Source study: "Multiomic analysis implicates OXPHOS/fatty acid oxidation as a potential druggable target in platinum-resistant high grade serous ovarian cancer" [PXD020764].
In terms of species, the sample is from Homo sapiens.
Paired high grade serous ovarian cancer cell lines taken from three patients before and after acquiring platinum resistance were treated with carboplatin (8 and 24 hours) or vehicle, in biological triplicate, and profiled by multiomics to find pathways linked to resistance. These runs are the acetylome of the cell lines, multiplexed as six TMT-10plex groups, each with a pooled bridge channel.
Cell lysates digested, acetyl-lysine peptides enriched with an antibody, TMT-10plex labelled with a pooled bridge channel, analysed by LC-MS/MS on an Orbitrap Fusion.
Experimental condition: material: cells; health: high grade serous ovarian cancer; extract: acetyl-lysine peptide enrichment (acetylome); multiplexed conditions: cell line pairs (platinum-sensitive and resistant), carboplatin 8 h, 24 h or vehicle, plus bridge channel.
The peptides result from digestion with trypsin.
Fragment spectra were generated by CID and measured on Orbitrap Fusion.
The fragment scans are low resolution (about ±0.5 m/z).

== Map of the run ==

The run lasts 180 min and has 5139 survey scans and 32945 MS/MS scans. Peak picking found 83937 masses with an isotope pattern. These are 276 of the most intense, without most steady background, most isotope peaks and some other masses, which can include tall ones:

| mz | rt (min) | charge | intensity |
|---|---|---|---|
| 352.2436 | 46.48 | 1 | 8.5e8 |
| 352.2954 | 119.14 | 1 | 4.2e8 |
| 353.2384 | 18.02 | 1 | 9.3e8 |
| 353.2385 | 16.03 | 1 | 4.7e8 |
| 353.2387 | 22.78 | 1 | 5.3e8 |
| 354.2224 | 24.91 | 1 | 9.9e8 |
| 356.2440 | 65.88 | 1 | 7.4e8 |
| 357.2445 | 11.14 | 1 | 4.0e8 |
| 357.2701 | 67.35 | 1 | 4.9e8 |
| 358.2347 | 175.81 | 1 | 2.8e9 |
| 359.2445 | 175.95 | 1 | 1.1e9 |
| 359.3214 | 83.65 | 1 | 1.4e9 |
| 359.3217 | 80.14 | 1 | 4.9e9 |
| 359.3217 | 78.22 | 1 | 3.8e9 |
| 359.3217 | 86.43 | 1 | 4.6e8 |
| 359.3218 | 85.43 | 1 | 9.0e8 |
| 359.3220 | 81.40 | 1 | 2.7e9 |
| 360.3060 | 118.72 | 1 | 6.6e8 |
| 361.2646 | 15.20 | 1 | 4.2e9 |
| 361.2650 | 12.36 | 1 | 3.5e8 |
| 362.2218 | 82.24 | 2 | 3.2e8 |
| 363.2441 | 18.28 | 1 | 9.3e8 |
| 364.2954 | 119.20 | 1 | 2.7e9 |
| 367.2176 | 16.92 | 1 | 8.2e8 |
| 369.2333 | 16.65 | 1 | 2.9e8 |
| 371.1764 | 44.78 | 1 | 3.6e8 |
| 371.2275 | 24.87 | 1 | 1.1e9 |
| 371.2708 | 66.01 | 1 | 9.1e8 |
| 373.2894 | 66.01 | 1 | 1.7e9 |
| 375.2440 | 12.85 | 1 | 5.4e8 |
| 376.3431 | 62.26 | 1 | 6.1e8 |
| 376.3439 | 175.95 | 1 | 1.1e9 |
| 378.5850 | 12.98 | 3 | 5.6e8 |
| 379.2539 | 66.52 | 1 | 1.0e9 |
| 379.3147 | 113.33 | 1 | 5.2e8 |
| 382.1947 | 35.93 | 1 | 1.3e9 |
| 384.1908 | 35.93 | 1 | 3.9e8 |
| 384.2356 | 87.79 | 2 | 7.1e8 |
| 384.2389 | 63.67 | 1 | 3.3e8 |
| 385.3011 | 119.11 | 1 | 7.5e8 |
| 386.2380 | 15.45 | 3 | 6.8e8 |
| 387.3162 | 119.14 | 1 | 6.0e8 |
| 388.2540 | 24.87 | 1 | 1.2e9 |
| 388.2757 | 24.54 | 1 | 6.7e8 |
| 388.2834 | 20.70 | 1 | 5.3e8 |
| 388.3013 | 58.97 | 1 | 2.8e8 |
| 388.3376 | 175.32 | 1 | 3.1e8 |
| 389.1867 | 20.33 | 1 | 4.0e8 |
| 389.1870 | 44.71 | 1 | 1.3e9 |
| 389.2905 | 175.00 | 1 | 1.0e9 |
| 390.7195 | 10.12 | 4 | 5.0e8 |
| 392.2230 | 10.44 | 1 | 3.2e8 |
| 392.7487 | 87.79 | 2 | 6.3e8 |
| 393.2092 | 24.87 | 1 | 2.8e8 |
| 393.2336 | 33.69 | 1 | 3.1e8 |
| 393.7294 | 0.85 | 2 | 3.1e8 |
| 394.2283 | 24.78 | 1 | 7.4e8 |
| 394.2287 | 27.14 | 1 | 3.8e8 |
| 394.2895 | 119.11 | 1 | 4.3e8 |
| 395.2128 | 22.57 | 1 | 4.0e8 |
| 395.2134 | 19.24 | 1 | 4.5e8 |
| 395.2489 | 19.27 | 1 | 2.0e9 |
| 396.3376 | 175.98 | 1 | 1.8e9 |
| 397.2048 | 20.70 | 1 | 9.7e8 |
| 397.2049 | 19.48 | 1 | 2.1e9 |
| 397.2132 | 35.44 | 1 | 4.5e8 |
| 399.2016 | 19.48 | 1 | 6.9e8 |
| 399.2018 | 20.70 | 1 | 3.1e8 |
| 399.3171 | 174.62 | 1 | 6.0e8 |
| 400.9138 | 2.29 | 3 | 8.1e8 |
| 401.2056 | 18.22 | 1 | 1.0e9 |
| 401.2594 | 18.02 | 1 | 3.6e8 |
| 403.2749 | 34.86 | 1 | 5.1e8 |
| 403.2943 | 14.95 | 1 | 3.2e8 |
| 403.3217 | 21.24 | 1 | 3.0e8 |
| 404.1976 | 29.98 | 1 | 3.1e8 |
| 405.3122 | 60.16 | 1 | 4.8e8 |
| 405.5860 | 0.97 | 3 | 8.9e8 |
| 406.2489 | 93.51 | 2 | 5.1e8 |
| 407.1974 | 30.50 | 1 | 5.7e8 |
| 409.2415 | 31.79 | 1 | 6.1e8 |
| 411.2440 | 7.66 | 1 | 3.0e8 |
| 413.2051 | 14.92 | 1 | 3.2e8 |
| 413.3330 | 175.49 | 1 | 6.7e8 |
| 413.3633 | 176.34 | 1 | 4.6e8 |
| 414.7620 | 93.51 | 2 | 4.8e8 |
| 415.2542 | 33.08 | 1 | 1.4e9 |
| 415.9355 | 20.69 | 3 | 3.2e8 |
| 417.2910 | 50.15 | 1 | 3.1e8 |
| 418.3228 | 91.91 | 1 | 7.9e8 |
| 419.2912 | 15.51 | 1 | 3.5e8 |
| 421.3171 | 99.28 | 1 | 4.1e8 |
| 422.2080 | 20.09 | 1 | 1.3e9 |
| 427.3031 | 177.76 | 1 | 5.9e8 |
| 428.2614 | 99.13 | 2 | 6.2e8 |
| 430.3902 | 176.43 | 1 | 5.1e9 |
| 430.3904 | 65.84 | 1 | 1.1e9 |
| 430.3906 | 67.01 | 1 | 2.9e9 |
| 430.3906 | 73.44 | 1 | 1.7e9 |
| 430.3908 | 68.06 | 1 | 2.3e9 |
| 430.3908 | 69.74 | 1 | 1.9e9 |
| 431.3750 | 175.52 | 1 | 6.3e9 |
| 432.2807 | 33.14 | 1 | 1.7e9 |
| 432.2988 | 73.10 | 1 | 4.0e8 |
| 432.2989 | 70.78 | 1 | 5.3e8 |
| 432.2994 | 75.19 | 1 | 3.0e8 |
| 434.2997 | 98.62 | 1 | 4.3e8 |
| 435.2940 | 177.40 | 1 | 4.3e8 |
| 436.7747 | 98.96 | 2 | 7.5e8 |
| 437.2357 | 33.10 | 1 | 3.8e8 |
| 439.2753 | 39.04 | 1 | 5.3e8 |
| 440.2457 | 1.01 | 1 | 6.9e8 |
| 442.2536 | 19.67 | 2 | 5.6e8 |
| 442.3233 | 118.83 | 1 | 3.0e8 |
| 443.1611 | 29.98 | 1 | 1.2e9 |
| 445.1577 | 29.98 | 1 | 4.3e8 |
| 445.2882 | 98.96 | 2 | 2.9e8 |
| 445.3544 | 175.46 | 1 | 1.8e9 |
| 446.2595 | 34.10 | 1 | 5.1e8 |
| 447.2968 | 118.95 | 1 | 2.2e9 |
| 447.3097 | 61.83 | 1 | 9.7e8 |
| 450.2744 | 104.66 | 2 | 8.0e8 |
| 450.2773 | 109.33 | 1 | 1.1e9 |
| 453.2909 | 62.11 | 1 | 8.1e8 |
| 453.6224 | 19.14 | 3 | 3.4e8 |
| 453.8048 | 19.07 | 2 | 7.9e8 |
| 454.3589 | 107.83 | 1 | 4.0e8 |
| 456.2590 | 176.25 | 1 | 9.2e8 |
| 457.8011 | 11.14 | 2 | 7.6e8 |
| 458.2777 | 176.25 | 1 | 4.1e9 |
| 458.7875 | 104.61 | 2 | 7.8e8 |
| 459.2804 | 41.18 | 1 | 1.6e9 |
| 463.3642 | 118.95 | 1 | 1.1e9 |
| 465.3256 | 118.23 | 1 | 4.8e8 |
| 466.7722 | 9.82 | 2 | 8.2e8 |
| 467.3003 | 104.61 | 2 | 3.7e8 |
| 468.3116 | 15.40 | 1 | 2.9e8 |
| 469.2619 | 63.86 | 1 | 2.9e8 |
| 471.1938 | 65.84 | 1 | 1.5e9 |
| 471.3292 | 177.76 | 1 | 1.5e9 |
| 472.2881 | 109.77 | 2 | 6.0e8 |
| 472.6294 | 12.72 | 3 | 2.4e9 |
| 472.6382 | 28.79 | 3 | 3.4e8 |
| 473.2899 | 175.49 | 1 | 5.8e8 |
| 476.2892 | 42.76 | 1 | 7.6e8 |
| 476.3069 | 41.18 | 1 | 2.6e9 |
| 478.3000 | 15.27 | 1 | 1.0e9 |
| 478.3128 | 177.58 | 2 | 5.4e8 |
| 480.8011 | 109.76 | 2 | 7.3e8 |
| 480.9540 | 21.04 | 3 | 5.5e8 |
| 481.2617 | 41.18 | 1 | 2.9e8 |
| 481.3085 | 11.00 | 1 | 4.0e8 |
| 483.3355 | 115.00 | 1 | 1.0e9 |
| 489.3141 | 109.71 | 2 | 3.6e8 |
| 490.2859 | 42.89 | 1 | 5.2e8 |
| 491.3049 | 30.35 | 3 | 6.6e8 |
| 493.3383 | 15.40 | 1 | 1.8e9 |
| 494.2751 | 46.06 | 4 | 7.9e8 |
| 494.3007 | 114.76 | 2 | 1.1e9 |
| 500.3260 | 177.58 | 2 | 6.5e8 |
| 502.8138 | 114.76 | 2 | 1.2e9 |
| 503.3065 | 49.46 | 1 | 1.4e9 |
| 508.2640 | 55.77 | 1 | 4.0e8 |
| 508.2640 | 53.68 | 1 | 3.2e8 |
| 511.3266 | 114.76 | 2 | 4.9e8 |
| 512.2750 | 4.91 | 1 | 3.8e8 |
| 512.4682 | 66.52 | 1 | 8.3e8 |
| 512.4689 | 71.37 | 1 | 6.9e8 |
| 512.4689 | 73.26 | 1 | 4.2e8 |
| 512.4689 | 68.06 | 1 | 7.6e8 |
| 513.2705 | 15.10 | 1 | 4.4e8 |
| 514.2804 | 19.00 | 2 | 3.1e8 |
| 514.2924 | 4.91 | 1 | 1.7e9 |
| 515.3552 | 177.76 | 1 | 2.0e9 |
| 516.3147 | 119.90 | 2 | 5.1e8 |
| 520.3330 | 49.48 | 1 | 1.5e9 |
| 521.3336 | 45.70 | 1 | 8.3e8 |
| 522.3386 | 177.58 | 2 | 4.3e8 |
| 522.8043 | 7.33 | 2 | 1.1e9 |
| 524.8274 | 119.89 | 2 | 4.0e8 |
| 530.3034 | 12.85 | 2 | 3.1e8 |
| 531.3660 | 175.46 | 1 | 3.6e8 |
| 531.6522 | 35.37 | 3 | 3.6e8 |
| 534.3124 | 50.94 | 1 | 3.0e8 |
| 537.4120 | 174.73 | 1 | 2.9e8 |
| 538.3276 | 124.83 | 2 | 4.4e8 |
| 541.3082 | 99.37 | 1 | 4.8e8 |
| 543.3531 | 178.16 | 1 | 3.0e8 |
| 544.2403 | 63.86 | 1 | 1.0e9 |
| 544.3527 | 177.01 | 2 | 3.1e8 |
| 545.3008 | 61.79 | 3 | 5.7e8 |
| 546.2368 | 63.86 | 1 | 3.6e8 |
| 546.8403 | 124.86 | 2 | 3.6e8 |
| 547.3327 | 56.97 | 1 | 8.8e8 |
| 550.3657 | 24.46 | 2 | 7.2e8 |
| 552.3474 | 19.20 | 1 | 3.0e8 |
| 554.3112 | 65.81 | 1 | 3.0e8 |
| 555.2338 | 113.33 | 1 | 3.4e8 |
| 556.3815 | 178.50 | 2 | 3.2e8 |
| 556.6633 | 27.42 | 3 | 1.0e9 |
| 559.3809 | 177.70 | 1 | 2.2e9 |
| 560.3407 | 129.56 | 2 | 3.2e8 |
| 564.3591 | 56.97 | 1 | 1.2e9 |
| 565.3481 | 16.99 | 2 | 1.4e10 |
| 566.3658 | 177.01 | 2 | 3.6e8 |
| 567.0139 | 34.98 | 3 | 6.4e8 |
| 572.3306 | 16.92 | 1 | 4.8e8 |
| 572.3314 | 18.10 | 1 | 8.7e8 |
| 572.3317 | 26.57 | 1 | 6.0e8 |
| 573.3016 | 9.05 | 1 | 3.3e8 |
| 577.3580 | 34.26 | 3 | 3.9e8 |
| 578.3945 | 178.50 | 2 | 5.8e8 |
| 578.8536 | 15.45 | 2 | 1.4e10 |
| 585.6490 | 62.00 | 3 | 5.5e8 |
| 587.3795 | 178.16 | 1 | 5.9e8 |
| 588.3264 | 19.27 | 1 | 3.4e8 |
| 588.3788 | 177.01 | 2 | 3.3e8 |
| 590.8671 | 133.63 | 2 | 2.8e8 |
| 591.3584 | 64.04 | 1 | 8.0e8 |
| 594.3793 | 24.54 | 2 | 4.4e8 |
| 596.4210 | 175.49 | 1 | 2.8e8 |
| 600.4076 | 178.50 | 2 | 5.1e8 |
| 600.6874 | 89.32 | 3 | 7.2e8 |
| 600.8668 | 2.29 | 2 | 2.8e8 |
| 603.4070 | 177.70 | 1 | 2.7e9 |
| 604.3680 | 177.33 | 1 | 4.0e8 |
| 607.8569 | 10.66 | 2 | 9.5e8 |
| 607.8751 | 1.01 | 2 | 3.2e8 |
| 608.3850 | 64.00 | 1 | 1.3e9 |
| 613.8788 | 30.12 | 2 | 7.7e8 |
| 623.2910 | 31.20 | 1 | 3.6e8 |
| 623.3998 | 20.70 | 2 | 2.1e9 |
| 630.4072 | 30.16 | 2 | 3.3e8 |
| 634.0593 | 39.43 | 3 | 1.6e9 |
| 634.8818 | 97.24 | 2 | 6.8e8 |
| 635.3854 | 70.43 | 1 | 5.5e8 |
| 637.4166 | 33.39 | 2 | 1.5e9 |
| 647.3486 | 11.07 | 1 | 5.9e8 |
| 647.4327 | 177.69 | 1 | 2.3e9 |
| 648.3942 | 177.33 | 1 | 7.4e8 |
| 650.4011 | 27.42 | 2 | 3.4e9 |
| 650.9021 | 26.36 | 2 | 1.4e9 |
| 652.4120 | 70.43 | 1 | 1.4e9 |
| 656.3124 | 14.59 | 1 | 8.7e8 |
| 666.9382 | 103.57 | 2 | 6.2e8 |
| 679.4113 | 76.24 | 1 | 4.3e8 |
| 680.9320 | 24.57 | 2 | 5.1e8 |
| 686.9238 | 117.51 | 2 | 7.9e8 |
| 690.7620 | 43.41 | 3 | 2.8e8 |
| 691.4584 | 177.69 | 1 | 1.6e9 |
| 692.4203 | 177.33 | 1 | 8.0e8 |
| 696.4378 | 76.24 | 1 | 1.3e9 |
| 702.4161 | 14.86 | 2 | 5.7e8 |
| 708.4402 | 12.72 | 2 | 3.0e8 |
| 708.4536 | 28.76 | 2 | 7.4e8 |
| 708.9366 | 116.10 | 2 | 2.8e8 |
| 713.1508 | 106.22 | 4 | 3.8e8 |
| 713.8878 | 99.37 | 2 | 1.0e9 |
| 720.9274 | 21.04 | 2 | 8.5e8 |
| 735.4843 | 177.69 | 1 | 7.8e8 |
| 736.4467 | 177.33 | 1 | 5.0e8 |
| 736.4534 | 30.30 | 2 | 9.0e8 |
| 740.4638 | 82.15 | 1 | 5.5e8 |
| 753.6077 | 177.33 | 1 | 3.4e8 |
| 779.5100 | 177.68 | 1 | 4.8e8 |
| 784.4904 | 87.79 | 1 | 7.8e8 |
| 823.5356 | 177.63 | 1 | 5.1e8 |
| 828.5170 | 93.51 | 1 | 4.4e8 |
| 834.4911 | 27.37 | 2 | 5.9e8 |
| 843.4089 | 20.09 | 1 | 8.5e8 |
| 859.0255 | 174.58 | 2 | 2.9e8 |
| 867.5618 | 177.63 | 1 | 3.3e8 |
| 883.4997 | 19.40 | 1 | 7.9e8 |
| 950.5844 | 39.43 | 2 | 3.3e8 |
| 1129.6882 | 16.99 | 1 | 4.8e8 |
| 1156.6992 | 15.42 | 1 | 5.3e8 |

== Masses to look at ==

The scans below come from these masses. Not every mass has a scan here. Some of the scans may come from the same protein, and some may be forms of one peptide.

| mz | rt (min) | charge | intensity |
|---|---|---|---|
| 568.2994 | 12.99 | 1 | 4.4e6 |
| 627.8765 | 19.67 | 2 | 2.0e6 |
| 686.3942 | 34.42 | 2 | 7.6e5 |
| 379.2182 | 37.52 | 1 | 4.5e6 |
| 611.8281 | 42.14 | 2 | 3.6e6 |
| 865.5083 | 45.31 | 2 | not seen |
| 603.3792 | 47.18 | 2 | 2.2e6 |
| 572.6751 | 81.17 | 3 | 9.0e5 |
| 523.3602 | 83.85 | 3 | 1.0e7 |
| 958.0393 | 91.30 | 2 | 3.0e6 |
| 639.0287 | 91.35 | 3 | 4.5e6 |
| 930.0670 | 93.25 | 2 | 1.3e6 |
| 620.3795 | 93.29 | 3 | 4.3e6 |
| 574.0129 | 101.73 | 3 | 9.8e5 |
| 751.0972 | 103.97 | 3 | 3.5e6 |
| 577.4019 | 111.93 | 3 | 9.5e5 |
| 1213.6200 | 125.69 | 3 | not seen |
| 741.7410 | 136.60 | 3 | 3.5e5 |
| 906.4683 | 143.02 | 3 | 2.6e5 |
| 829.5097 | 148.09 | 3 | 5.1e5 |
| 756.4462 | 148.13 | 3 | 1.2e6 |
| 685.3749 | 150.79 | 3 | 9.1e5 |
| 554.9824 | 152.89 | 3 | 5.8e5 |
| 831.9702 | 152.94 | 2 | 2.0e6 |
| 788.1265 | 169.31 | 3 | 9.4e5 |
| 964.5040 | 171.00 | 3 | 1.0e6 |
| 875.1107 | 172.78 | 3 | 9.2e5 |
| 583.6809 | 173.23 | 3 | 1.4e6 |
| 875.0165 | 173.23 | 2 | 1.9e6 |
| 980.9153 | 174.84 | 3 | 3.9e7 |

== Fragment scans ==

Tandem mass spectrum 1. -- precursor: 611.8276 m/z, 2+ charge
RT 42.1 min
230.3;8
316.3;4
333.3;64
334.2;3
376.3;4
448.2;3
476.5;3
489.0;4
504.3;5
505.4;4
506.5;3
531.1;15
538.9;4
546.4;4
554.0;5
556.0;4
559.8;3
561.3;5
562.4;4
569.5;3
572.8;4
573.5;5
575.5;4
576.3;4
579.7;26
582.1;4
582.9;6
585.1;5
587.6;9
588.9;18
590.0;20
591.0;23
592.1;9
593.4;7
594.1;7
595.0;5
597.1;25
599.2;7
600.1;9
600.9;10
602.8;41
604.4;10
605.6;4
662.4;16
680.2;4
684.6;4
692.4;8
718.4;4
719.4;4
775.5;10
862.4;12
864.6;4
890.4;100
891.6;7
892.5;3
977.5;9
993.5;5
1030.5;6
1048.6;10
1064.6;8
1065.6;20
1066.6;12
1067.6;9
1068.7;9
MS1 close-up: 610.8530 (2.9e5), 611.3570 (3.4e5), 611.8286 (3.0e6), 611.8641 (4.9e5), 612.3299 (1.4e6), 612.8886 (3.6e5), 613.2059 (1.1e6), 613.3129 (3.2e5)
Ion assignments:
448.2	y4
561.3	y5
692.4	y6
862.4	y7
662.4	b3
775.5	b4
890.4	b5
977.5	b6
1048.6	b7
316.3	y3-NH3
1030.5	b7-H2O
333.3	a1 or y3
602.8	precursor-H2O++
891.6	b5 M+1
Candidate peptides:
  (tmt)-MK(ac)MIDSAR | near certain

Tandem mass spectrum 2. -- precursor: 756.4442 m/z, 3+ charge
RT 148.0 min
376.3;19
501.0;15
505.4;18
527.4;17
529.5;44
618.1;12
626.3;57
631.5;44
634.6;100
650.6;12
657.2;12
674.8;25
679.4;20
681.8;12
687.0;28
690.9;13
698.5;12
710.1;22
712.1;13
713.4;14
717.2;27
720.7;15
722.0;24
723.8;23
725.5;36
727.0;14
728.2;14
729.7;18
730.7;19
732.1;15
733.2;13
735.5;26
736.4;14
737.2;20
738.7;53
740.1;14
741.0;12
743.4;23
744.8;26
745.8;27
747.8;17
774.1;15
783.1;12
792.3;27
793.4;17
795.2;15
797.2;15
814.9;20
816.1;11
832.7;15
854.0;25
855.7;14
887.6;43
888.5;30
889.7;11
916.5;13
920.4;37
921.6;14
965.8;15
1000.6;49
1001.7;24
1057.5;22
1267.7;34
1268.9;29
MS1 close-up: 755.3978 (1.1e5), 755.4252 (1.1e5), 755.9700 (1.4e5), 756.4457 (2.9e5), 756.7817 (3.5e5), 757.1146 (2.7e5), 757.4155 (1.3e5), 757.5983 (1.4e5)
Ion assignments:
679.4	y5
792.3	y6
920.4	y7
1057.5	y8
529.5	y8++
1267.7	y10
634.6	y10++
690.9	y11++
747.8	y12++
527.4	b3
626.3	b4
887.6	b6
1000.6	b7
738.7	b11++
795.2	b12++
965.8	b15++
793.4	y6 M+1
888.5	b6 M+1
921.6	y7 M+1
1001.7	b7 M+1
1268.9	y10 M+1
Candidate peptides:
  (tmt)-LALVFNIPLHQINQVYR | near certain

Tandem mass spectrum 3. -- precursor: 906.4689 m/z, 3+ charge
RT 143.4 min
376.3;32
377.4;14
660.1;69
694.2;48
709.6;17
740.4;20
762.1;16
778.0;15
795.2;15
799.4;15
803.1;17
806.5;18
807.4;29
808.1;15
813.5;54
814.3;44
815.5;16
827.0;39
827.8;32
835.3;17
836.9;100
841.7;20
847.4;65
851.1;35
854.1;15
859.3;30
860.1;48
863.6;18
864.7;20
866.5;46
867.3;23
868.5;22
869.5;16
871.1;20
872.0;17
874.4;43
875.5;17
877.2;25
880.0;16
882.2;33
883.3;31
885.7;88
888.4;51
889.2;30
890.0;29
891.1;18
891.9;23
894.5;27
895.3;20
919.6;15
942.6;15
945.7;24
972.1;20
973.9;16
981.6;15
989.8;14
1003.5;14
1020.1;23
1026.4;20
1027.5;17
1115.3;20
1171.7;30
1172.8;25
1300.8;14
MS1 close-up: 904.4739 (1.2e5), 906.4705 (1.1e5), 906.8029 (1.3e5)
Ion assignments:
694.2	y6
807.4	y7
894.5	y8
981.6	y9
888.4	y16++
989.8	y18++
740.4	b5
942.6	b7
1171.7	b9
709.6	b11++
860.1	b14-H2O++
1003.5	b17-H2O++
660.1	y18+++ or b10++
1172.8	b9 M+1
Candidate peptides:
  (tmt)-LALNVMADNFVFDGSSLPADVHR | very likely

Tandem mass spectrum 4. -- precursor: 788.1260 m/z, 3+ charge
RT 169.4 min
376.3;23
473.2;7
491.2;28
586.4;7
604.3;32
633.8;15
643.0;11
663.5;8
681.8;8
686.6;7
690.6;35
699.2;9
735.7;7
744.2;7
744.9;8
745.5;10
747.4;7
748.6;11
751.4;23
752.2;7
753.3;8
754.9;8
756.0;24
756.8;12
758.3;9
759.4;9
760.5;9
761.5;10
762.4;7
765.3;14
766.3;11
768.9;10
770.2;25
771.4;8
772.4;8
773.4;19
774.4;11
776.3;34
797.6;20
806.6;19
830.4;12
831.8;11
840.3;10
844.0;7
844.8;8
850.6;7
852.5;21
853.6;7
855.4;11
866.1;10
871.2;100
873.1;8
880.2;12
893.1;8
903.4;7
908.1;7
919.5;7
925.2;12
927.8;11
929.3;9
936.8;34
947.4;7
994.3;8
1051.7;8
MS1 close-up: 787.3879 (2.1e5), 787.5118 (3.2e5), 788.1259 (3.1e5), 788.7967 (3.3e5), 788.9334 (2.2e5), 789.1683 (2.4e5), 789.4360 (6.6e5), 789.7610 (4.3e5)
Ion assignments:
491.2	y2
604.3	y3
751.4	y4
852.5	y5
643.0	b10++
756.0	b12++
806.6	b13++
880.2	b14++
936.8	b15++
473.2	y2-H2O
586.4	y3-H2O
633.8	b10-H2O++
690.6	b11-H2O++
797.6	b13-H2O++
871.2	b14-H2O++
376.3	y1 or y4++
752.2	y4 M+1
853.6	y5 M+1
Candidate peptides:
  (tmt)-LLLQGEADQSLLTFIDK(tmt) | very likely

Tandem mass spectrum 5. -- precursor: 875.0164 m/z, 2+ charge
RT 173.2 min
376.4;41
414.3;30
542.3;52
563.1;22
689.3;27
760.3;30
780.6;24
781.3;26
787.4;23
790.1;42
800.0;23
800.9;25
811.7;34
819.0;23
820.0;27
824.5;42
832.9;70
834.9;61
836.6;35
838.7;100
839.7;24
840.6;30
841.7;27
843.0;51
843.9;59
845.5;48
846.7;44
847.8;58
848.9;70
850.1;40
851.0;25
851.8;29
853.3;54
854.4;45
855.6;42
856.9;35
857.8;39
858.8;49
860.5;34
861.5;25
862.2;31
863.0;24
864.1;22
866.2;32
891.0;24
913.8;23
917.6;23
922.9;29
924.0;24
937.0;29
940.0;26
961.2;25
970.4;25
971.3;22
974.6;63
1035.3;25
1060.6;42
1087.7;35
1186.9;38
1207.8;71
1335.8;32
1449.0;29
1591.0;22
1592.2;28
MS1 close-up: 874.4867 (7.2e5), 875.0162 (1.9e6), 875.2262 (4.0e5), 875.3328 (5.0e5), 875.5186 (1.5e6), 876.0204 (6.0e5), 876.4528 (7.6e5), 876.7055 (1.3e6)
Ion assignments:
563.1	y5
1060.6	y10
1207.8	y11
1335.8	y12
1449.0	y13
414.3	b2
542.3	b3
689.3	b4
760.3	b5
974.6	b7
1087.7	b8
1186.9	b9
866.2	precursor-H2O++
Candidate peptides:
  (tmt)-ALQFADVIVLFGAR | near certain

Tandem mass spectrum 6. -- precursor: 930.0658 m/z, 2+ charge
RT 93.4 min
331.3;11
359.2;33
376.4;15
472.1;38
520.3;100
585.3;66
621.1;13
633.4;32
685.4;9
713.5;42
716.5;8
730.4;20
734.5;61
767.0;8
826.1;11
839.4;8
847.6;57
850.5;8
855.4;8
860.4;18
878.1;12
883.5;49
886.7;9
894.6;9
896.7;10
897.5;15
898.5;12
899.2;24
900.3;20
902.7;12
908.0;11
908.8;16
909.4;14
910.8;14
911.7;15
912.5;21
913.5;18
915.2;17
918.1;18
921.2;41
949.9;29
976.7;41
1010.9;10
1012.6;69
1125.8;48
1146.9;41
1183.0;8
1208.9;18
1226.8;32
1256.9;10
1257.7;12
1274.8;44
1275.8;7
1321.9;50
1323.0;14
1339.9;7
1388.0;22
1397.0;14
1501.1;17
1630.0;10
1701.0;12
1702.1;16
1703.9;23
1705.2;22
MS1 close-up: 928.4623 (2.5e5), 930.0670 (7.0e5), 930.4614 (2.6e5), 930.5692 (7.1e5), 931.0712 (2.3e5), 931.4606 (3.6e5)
Ion assignments:
376.4	y1
520.3	y3
633.4	y4
734.5	y5
847.6	y6
976.7	y7
1146.9	y8
1274.8	y9
1388.0	y10
1501.1	y11
359.2	b1
472.1	b2
585.3	b3
713.5	b4
883.5	b5
1012.6	b6
1125.8	b7
1226.8	b8
1339.9	b9
1397.0	b10
716.5	y5-H2O
1256.9	y9-H2O
1208.9	b8-H2O
1321.9	b9-H2O
331.3	a1
855.4	a5
685.4	a4 or y10-H2O++
921.2	precursor-H2O++
1275.8	y9 M+1
1323.0	b9-H2O M+1
Candidate peptides:
  (tmt)-ELIQK(ac)ELTIGSK(tmt) | near certain

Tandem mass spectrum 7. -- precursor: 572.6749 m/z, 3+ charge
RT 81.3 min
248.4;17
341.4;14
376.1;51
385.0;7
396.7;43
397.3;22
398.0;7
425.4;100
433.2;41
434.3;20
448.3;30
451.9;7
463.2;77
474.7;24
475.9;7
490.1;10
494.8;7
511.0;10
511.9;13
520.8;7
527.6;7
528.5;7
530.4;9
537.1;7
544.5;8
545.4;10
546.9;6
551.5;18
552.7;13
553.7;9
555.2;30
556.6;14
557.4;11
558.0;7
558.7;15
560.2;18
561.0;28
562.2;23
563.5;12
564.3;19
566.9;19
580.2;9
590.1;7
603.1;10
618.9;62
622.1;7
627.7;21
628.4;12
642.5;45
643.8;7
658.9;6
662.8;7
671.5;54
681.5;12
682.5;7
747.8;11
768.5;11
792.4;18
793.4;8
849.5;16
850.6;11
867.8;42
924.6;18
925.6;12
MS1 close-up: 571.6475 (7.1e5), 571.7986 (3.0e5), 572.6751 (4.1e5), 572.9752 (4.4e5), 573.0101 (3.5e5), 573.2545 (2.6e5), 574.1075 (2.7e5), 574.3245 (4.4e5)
Ion assignments:
376.1	y1
433.2	y2
580.2	y3
792.4	y5
849.5	y6
425.4	y6++
474.7	y7++
681.5	b4
341.4	b4++
768.5	b5
385.0	b5++
924.6	b7
463.2	b7++
642.5	b10++
396.7	y5++ or y9-H2O+++
566.9	precursor-H2O+++
793.4	y5 M+1
850.6	y6 M+1
925.6	b7 M+1
Candidate peptides:
  (tmt)-APLK(ac)SVGPDFGK(tmt) | near certain

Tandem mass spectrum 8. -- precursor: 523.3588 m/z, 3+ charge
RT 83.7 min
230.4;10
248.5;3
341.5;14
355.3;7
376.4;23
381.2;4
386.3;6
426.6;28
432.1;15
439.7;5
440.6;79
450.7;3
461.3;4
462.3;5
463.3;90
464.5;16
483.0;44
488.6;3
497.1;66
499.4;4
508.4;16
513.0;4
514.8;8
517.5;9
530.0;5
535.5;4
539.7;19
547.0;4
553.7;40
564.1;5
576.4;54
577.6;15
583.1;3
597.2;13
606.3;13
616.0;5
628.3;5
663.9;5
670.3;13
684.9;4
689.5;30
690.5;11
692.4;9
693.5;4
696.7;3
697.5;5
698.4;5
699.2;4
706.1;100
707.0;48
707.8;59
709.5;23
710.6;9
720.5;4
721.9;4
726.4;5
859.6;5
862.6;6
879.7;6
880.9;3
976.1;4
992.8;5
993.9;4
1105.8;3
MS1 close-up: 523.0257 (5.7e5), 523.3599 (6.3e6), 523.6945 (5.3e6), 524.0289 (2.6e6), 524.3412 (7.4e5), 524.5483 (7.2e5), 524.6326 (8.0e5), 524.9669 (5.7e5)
Ion assignments:
376.4	y1
463.3	y2
576.4	y3
689.5	y4
859.6	y5
535.5	y7++
386.3	b1
499.4	b2
709.5	b4
355.3	b4++
879.7	b5
440.6	b5++
992.8	b6
497.1	b6++
1105.8	b7
553.7	b7++
597.2	b8++
862.6	b5-NH3
517.5	precursor-H2O+++
464.5	y2 M+1
690.5	y4 M+1
710.6	b4 M+1
880.9	b5 M+1
993.9	b6 M+1
Candidate peptides:
  (tmt)-RIPIK(ac)LISK(tmt) | near certain

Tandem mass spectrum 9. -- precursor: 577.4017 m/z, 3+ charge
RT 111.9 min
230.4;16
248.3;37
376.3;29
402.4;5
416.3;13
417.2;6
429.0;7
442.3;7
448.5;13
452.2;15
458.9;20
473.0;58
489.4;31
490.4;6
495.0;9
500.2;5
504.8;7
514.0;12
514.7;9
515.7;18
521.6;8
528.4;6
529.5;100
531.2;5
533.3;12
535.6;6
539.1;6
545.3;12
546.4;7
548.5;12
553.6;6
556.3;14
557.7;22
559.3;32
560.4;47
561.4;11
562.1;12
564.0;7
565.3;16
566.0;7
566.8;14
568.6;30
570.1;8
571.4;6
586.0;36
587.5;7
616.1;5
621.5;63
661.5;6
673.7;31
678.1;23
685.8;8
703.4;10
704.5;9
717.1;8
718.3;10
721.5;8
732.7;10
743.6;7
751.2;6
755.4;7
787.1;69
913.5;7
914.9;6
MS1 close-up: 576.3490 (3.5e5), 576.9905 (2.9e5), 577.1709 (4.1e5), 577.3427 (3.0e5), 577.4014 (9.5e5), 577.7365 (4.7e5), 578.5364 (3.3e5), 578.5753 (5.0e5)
Ion assignments:
376.3	y1
489.4	y2
560.4	y3
673.7	y4
587.5	b1
416.3	b3++
473.0	b4++
529.5	b5++
586.0	b6++
621.5	b7++
678.1	b8++
559.3	a1
490.4	y2 M+1
561.4	y3 M+1
Candidate peptides:
  (tmt)-K(tmt)PFLLLAIK(tmt) | near certain

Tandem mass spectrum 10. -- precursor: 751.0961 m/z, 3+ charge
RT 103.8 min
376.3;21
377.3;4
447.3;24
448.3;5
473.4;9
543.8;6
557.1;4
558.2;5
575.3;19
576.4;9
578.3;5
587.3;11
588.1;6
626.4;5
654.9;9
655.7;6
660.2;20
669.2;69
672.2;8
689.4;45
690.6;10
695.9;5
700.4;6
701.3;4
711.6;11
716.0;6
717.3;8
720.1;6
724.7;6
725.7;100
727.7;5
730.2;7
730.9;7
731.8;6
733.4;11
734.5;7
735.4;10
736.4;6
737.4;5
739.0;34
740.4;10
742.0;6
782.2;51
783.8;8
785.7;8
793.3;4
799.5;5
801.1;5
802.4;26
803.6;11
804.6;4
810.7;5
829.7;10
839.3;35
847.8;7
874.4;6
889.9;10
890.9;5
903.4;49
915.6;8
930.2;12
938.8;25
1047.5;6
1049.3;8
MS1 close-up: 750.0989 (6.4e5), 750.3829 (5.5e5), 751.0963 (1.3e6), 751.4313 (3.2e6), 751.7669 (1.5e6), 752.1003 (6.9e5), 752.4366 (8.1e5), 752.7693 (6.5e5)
Ion assignments:
376.3	y1
447.3	y2
575.3	y3
689.4	y4
802.4	y5
915.6	y6
783.8	y11++
799.5	b4
587.3	b7++
669.2	b8++
725.7	b9++
782.2	b10++
839.3	b11++
903.4	b12++
938.8	b13++
377.3	y1 M+1
448.3	y2 M+1
576.4	y3 M+1
690.6	y4 M+1
803.6	y5 M+1
Candidate peptides:
  (tmt)-RNWIWTSYIINQAK(tmt) | near certain

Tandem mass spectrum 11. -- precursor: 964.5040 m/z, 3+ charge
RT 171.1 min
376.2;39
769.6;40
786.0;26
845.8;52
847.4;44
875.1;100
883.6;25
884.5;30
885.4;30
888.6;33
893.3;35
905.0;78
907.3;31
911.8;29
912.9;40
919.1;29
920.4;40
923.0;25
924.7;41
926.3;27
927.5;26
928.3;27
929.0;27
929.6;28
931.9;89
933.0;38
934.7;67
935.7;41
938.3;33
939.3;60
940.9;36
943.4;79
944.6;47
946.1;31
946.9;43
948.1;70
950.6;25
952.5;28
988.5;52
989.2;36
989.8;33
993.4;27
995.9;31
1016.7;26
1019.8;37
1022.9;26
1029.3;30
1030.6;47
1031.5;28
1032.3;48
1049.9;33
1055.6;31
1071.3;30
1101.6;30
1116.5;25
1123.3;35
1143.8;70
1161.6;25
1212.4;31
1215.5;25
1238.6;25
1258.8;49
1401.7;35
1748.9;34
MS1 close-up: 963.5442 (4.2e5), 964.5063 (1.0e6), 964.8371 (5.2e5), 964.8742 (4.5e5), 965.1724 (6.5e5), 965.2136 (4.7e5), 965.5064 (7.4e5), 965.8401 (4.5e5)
Ion assignments:
847.4	y6
1238.6	y9
1401.7	y10
1748.9	y13
875.1	y13++
931.9	y14++
769.6	b5
883.6	b6
1030.6	b7
1143.8	b8
1022.9	b15++
1031.5	b7 M+1
Candidate peptides:
  (tmt)-LSPIENFLPLHYDYLQFAYYR | very likely

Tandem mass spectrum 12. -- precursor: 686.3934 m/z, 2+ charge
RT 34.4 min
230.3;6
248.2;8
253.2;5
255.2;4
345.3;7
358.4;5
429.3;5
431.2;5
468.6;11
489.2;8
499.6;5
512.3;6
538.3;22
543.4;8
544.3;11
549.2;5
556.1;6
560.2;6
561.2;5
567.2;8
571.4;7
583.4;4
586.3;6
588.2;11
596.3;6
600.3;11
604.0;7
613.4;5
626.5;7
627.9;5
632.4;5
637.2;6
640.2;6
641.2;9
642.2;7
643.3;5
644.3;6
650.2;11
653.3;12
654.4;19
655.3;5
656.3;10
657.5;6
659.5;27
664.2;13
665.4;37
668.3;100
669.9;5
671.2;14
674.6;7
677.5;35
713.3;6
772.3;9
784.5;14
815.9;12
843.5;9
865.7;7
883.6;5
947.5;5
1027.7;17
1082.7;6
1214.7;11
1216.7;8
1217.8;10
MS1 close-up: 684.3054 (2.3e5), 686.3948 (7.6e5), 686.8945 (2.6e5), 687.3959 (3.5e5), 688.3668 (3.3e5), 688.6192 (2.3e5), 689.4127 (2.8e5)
Ion assignments:
600.3	y5
713.3	y6
784.5	y7
883.6	y8
1027.7	y10
345.3	b1
489.2	b3
588.2	b4
659.5	b5
772.3	b6
843.5	b7
255.2	y2-NH3
512.3	y4-NH3
583.4	y5-NH3
641.2	b5-H2O
1082.7	b9-H2O
677.5	precursor-H2O++
Candidate peptides:
  (tmt)-DGSVAIASK(ac)PR | near certain

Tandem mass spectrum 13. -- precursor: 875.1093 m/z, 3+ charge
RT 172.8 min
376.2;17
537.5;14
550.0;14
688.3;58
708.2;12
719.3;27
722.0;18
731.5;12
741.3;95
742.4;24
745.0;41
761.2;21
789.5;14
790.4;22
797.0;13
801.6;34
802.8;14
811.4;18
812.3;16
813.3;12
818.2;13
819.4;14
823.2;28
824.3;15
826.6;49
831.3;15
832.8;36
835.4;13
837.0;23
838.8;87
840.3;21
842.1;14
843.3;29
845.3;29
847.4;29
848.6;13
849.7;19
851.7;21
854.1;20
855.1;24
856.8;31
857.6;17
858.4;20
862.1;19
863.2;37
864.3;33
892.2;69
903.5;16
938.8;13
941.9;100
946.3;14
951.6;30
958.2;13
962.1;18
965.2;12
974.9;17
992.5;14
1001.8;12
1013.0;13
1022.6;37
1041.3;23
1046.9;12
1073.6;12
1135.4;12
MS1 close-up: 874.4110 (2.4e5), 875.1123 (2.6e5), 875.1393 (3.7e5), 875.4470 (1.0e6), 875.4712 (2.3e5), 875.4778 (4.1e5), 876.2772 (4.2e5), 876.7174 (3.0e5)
Ion assignments:
951.6	y8
1022.6	y9
1135.4	y10
1073.6	b7
688.3	b10++
745.0	b11++
801.6	b12++
837.0	b13++
892.2	b14-H2O++
Candidate peptides:
  (tmt)-VEQLFQVMNGILAQDSAC(cam)SQR | very likely

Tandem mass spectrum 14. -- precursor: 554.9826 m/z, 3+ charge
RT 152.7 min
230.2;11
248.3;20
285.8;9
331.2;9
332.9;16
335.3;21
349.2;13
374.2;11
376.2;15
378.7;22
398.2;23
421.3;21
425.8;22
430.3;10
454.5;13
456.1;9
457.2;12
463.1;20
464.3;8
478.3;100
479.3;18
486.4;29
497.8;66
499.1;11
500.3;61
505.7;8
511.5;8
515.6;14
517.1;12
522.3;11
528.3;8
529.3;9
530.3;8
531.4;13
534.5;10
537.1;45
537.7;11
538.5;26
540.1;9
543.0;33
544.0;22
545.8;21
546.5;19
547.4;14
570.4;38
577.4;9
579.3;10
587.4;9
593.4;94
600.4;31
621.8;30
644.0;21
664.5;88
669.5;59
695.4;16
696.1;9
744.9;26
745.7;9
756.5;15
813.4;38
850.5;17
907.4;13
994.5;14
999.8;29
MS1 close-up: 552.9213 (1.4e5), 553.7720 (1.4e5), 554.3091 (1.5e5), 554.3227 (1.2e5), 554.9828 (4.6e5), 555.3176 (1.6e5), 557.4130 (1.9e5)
Ion assignments:
421.3	y3
478.3	y4
664.5	y5
332.9	y5++
850.5	y6
425.8	y6++
907.4	y7
454.5	y7++
994.5	y8
497.8	y8++
570.4	b3
669.5	b4
756.5	b5
813.4	b6
999.8	b7
500.3	b7++
593.4	b8++
621.8	b9++
695.4	b10++
744.9	b11++
479.3	y4 M+1
Candidate peptides:
  (tmt)-NLLVSGWWGFVR | near certain

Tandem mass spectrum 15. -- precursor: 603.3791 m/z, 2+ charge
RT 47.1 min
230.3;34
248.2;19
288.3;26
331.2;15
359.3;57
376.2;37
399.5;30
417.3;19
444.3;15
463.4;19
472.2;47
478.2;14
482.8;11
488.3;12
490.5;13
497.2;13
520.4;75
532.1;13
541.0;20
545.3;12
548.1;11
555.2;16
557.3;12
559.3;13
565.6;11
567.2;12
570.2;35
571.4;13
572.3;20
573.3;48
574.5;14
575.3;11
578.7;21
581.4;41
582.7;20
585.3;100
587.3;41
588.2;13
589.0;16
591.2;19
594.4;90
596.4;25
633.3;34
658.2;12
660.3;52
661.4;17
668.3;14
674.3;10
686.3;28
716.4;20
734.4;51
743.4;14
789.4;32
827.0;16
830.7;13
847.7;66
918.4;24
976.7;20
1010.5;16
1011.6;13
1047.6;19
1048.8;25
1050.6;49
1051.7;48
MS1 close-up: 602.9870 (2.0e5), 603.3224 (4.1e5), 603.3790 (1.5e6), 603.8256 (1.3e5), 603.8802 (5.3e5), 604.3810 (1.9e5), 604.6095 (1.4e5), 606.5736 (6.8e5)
Compared with scan 6, the neutral mass is about 653.37 Da lighter. The peaks in common include scan 6's b1, b2, y1, y3, y4, y5 and y6. Shifted by that mass: that scan's b8 to 573.3 (b3 here), b9 to 686.3 (b4 here), b10 to 743.4 (b5 here).
Ion assignments:
376.2	y1
463.4	y2
520.4	y3
633.3	y4
734.4	y5
847.7	y6
359.3	b1
472.2	b2
573.3	b3
686.3	b4
743.4	b5
716.4	y5-H2O
555.2	b3-H2O
331.2	a1
444.3	a2
545.3	a3
594.4	precursor-H2O++
574.5	b3 M+1
Candidate peptides:
  (tmt)-ELTIGSK(tmt) | very likely

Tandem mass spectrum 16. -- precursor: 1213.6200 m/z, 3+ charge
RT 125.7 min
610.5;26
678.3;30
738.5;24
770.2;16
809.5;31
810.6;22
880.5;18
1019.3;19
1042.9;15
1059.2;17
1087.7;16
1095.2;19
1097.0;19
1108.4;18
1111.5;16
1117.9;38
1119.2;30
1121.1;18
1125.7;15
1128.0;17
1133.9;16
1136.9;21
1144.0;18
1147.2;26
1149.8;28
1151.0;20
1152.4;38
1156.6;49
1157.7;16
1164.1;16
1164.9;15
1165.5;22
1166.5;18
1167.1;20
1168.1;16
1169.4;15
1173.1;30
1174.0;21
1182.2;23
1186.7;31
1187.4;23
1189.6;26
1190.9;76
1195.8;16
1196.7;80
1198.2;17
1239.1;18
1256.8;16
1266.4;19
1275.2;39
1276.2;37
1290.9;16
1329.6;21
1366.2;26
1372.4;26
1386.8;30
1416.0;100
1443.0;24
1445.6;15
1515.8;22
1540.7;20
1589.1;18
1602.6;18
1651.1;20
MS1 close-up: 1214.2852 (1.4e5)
Ion assignments:
610.5	y3
738.5	y4
809.5	y5
1386.8	y10
1515.8	y11
1602.6	y12
678.3	b10++
880.5	b14++
1019.3	b16++
1266.4	b20++
1366.2	b22++
1416.0	b23++
1589.1	b26++
Candidate peptides:
  (tmt)-LLAETHYQLGLAYGYNSQ(deam)YDEAVAQFSK(tmt) | toss-up
  (tmt)-LLAETHYQLGLAYGYN(deam)SQYDEAVAQFSK(tmt) | long shot
These differ only in where the modification sits.

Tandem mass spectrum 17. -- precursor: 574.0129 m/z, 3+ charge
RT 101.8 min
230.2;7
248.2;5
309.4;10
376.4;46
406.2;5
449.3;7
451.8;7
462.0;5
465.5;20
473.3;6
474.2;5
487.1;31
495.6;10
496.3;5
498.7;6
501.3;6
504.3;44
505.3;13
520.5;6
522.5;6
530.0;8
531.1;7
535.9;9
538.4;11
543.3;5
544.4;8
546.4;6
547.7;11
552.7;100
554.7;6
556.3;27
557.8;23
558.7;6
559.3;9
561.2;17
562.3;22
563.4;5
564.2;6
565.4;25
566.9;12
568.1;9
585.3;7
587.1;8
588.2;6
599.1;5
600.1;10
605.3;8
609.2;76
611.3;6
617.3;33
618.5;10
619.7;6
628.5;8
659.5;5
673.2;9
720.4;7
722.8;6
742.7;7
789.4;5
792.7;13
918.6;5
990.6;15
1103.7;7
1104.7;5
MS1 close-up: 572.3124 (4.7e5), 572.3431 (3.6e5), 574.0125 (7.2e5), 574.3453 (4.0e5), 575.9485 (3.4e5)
Ion assignments:
376.4	y1
504.3	y2
617.3	y3
309.4	y3++
628.5	b4
990.6	b8
495.6	b8++
1103.7	b9
552.7	b9++
609.2	b10++
673.2	b11++
487.1	b8-H2O++
600.1	b10-H2O++
505.3	y2 M+1
618.5	y3 M+1
1104.7	b9 M+1
Candidate peptides:
  (tmt)-PIGMGGTFIIQK(tmt) | likely

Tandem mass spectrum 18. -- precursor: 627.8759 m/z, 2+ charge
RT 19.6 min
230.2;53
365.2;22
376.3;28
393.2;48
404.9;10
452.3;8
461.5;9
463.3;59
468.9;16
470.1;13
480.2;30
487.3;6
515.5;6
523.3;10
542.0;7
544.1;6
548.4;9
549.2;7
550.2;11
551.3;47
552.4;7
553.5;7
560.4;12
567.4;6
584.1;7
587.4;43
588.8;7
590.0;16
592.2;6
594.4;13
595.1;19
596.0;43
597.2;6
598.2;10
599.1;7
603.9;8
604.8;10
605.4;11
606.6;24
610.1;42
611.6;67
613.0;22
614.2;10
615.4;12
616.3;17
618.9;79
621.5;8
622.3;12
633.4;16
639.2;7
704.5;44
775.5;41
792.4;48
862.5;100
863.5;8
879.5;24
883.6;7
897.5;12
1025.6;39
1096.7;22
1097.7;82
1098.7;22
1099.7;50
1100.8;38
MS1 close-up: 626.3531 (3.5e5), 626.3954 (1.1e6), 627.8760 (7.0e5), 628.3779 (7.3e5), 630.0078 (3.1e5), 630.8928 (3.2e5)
Ion assignments:
376.3	y1
463.3	y2
633.4	y3
704.5	y4
775.5	y5
862.5	y6
393.2	b1
480.2	b2
551.3	b3
622.3	b4
792.4	b5
879.5	b6
615.4	y3-H2O
616.3	y3-NH3
365.2	a1
452.3	a2
523.3	a3
618.9	precursor-H2O++
552.4	b3 M+1
863.5	y6 M+1
Candidate peptides:
  (tmt)-YSAAK(ac)SK(tmt) | near certain

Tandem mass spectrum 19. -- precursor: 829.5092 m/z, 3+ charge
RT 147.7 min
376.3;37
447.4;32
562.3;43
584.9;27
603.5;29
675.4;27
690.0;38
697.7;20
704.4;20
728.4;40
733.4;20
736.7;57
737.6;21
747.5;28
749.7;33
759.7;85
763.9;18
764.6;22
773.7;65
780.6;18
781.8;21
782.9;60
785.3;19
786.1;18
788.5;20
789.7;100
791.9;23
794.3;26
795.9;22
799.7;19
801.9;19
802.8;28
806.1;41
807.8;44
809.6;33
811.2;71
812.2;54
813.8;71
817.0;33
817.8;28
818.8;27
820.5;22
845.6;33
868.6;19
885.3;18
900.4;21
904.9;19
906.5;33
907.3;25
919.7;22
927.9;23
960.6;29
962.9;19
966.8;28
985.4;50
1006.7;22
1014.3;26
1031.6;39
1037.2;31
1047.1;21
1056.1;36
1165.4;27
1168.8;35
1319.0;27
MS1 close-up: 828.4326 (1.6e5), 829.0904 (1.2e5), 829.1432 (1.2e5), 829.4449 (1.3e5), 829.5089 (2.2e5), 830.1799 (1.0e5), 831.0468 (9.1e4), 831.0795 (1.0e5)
Ion assignments:
376.3	y1
562.3	y3
675.4	y4
845.6	y5
960.6	y6
1031.6	y7
1168.8	y8
584.9	y8++
1037.2	y17++
603.5	b10++
1319.0	b11
728.4	b12++
906.5	b15++
1056.1	b18++
Candidate peptides:
  (tmt)-ALPLIVGAQLIHADK(ac)LGEK(tmt) | near certain

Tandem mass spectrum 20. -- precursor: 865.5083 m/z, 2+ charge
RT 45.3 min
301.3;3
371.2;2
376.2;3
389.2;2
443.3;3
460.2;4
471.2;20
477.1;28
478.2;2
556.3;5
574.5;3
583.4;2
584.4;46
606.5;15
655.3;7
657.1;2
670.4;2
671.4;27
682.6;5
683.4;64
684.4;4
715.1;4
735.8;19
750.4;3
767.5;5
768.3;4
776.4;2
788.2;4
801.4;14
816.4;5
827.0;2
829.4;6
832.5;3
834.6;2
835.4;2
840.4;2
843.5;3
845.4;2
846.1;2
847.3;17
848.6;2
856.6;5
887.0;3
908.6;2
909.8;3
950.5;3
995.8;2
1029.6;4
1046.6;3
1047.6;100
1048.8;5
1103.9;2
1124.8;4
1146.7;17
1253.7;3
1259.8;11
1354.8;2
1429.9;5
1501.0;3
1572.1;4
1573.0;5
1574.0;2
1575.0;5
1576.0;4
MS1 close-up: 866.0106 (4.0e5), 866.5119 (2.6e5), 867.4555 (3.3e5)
Ion assignments:
376.2	y1
477.1	y2
606.5	y3
735.8	y4
950.5	y6
1047.6	y7
1146.7	y8
1259.8	y9
1429.9	y10
301.3	b1
471.2	b2
584.4	b3
683.4	b4
995.8	b7
1124.8	b8
1253.7	b9
1354.8	b10
845.4	y5-H2O
1029.6	y7-H2O
443.3	a2
856.6	precursor-H2O++
478.2	y2 M+1
684.4	b4 M+1
1048.8	y7 M+1
Candidate peptides:
  (tmt)-AK(ac)LVPSQEETK(tmt) | near certain

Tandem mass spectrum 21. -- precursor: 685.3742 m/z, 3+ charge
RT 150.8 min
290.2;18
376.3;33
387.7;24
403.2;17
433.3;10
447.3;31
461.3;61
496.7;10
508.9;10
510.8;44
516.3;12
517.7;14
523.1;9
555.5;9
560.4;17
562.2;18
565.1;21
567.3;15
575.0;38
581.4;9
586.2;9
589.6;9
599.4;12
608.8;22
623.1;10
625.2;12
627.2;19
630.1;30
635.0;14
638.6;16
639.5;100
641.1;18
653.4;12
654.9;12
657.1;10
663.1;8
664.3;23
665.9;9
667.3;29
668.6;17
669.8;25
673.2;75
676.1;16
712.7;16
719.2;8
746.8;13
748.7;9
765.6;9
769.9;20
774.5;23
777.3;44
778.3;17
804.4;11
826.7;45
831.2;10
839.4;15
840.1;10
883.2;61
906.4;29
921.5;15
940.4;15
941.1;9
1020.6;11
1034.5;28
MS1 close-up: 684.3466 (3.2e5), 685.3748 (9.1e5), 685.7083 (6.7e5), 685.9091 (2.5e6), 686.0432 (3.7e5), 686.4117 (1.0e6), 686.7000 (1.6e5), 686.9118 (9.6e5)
Ion assignments:
290.2	y2
403.2	y3
516.3	y4
630.1	y5
777.3	y6
906.4	y7
1034.5	y8
517.7	y8++
567.3	y9++
641.1	y10++
627.2	b3
774.5	b4
387.7	b4++
921.5	b5
461.3	b5++
1020.6	b6
510.8	b6++
575.0	b7++
639.5	b8++
712.7	b9++
769.9	b10++
826.7	b11++
883.2	b12++
940.4	b13++
778.3	y6 M+1
Candidate peptides:
  (tmt)-HFIFFVQEFNLIDR | near certain

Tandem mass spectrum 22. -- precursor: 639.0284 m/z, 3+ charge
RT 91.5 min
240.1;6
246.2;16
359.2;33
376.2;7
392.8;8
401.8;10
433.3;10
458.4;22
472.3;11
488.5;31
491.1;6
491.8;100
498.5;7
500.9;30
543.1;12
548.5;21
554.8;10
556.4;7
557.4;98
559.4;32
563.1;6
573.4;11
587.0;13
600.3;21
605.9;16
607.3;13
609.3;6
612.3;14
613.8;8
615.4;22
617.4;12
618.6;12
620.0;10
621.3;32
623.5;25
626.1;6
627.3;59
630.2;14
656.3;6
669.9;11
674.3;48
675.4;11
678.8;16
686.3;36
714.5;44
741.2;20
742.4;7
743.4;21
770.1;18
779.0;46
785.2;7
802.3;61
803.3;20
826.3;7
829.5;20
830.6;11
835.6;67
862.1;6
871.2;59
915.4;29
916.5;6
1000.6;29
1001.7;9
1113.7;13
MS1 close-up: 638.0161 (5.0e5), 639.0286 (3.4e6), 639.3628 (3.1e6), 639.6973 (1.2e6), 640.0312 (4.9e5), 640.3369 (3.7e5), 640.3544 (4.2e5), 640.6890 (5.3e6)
Relative to scan 15, this peptide measures about 709.32 Da heavier. Shared peaks include scan 15's b2, b3, b4 and b5.
Ion assignments:
246.2	y2
559.4	y5
674.3	y6
802.3	y7
401.8	y7++
915.4	y8
458.4	y8++
543.1	y9++
587.0	y10++
615.4	y11++
472.3	b2
573.4	b3
686.3	b4
743.4	b5
1000.6	b7
500.9	b7++
1113.7	b8
557.4	b8++
621.3	b9++
678.8	b10++
714.5	b11++
835.6	b13++
871.2	b14++
656.3	y6-H2O
392.8	y7-H2O++
491.8	b7-H2O++
548.5	b8-H2O++
612.3	b9-H2O++
669.9	b10-H2O++
862.1	b14-H2O++
359.2	y3 or b1
770.1	b12-H2O++ or y14-H2O++
779.0	y14++ or b12++
675.4	y6 M+1
803.3	y7 M+1
916.5	y8 M+1
1001.7	b7 M+1
Candidate peptides:
  (tmt)-ELTIGSK(ac)LQDAEIAR | near certain

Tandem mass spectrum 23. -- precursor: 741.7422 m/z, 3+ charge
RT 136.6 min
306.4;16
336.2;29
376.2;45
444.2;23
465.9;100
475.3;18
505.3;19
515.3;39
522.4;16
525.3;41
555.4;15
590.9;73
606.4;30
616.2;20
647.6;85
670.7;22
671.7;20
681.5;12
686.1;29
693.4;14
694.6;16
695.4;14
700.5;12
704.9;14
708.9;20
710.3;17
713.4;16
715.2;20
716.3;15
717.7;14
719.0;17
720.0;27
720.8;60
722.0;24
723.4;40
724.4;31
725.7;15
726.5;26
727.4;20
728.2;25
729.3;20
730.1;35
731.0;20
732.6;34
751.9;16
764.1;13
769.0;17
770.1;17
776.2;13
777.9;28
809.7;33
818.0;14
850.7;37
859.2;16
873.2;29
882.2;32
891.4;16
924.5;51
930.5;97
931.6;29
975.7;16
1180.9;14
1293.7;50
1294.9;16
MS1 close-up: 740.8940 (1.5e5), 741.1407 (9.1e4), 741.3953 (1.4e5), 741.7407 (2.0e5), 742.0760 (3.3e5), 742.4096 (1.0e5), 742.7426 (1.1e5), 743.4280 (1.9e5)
Ion assignments:
376.2	y1
475.3	y2
606.4	y3
930.5	y6
465.9	y6++
522.4	y7++
525.3	b7++
590.9	b8++
1293.7	b9
647.6	b9++
809.7	b12++
924.5	b14++
931.6	y6 M+1
1294.9	b9 M+1
Candidate peptides:
  (tmt)-YGDLANWMIPGK(ac)MVK(tmt) | very likely

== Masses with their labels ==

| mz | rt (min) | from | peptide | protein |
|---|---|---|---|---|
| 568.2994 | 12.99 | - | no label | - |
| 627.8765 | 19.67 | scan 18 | (tmt)-YSAAK(ac)SK(tmt) | RPL6 |
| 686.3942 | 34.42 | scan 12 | (tmt)-DGSVAIASK(ac)PR | OXCT1 |
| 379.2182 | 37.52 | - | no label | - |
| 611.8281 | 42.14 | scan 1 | (tmt)-MK(ac)MIDSAR | PRKDC |
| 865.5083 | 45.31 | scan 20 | (tmt)-AK(ac)LVPSQEETK(tmt) | NASP |
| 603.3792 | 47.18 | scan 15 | (tmt)-ELTIGSK(tmt) | S100A6 (or a close relative) |
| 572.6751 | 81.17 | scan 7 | (tmt)-APLK(ac)SVGPDFGK(tmt) | PRKDC |
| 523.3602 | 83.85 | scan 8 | (tmt)-RIPIK(ac)LISK(tmt) | CBLL1 |
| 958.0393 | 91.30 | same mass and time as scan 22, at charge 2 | (tmt)-ELTIGSK(ac)LQDAEIAR | S100A6 |
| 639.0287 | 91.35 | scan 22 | (tmt)-ELTIGSK(ac)LQDAEIAR | S100A6 |
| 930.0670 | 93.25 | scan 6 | (tmt)-ELIQK(ac)ELTIGSK(tmt) | S100A6 |
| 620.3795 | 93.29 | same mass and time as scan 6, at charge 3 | (tmt)-ELIQK(ac)ELTIGSK(tmt) | S100A6 |
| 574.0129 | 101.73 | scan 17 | (tmt)-PIGMGGTFIIQK(tmt) (uncertain) | - |
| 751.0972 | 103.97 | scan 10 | (tmt)-RNWIWTSYIINQAK(tmt) | GTF3C1 |
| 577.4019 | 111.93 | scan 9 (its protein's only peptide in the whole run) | (tmt)-K(tmt)PFLLLAIK(tmt) | B3GNT2 (rests on one peptide) |
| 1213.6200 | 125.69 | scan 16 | (tmt)-LLAETHYQLGLAYGYNSQ(deam)YDEAVAQFSK(tmt) (uncertain) | NASP, if the peptide is right |
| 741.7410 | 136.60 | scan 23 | (tmt)-YGDLANWMIPGK(ac)MVK(tmt) | OXCT1 |
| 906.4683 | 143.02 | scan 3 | (tmt)-LALNVMADNFVFDGSSLPADVHR | CLPTM1L |
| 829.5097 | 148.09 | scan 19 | (tmt)-ALPLIVGAQLIHADK(ac)LGEK(tmt) | HP1BP3 |
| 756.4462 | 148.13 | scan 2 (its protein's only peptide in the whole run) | (tmt)-LALVFNIPLHQINQVYR | UBP1 (rests on one peptide) |
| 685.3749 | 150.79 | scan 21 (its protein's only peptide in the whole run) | (tmt)-HFIFFVQEFNLIDR | MOB1A (or a close relative) (rests on one peptide) |
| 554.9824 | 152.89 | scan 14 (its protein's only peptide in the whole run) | (tmt)-NLLVSGWWGFVR | LBR (rests on one peptide) |
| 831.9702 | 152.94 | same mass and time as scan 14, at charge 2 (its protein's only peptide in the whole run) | (tmt)-NLLVSGWWGFVR | LBR (rests on one peptide) |
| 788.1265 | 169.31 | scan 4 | (tmt)-LLLQGEADQSLLTFIDK(tmt) | PRKDC |
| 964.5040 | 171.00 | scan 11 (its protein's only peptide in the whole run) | (tmt)-LSPIENFLPLHYDYLQFAYYR | P3H2 (rests on one peptide) |
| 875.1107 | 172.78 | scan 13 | (tmt)-VEQLFQVMNGILAQDSAC(cam)SQR | PRKDC |
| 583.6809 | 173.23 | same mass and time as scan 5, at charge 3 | (tmt)-ALQFADVIVLFGAR | HACL1 |
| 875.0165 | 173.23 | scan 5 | (tmt)-ALQFADVIVLFGAR | HACL1 |
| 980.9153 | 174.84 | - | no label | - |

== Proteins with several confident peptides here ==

- Scans 1, 4, 7 and 13: 4 peptides of DNA-dependent protein kinase catalytic subunit (PRKDC, P78527). These scans cover residues 2691-2702, 3051-3067, 3240-3247 and 3764-3784 of its 4128 residues.
- Scans 6, 15 and 22: 3 peptides of Protein S100-A6 (S100A6, P06703). These scans cover residues 36-55 of its 90 residues. 1 of the peptides could also come from a close relative.
- Scans 12 and 23: 2 peptides of Succinyl-CoA:3-ketoacid coenzyme A transferase 1, mitochondrial (OXCT1, P55809). These scans cover residues 177-187 and 407-421 of its 520 residues.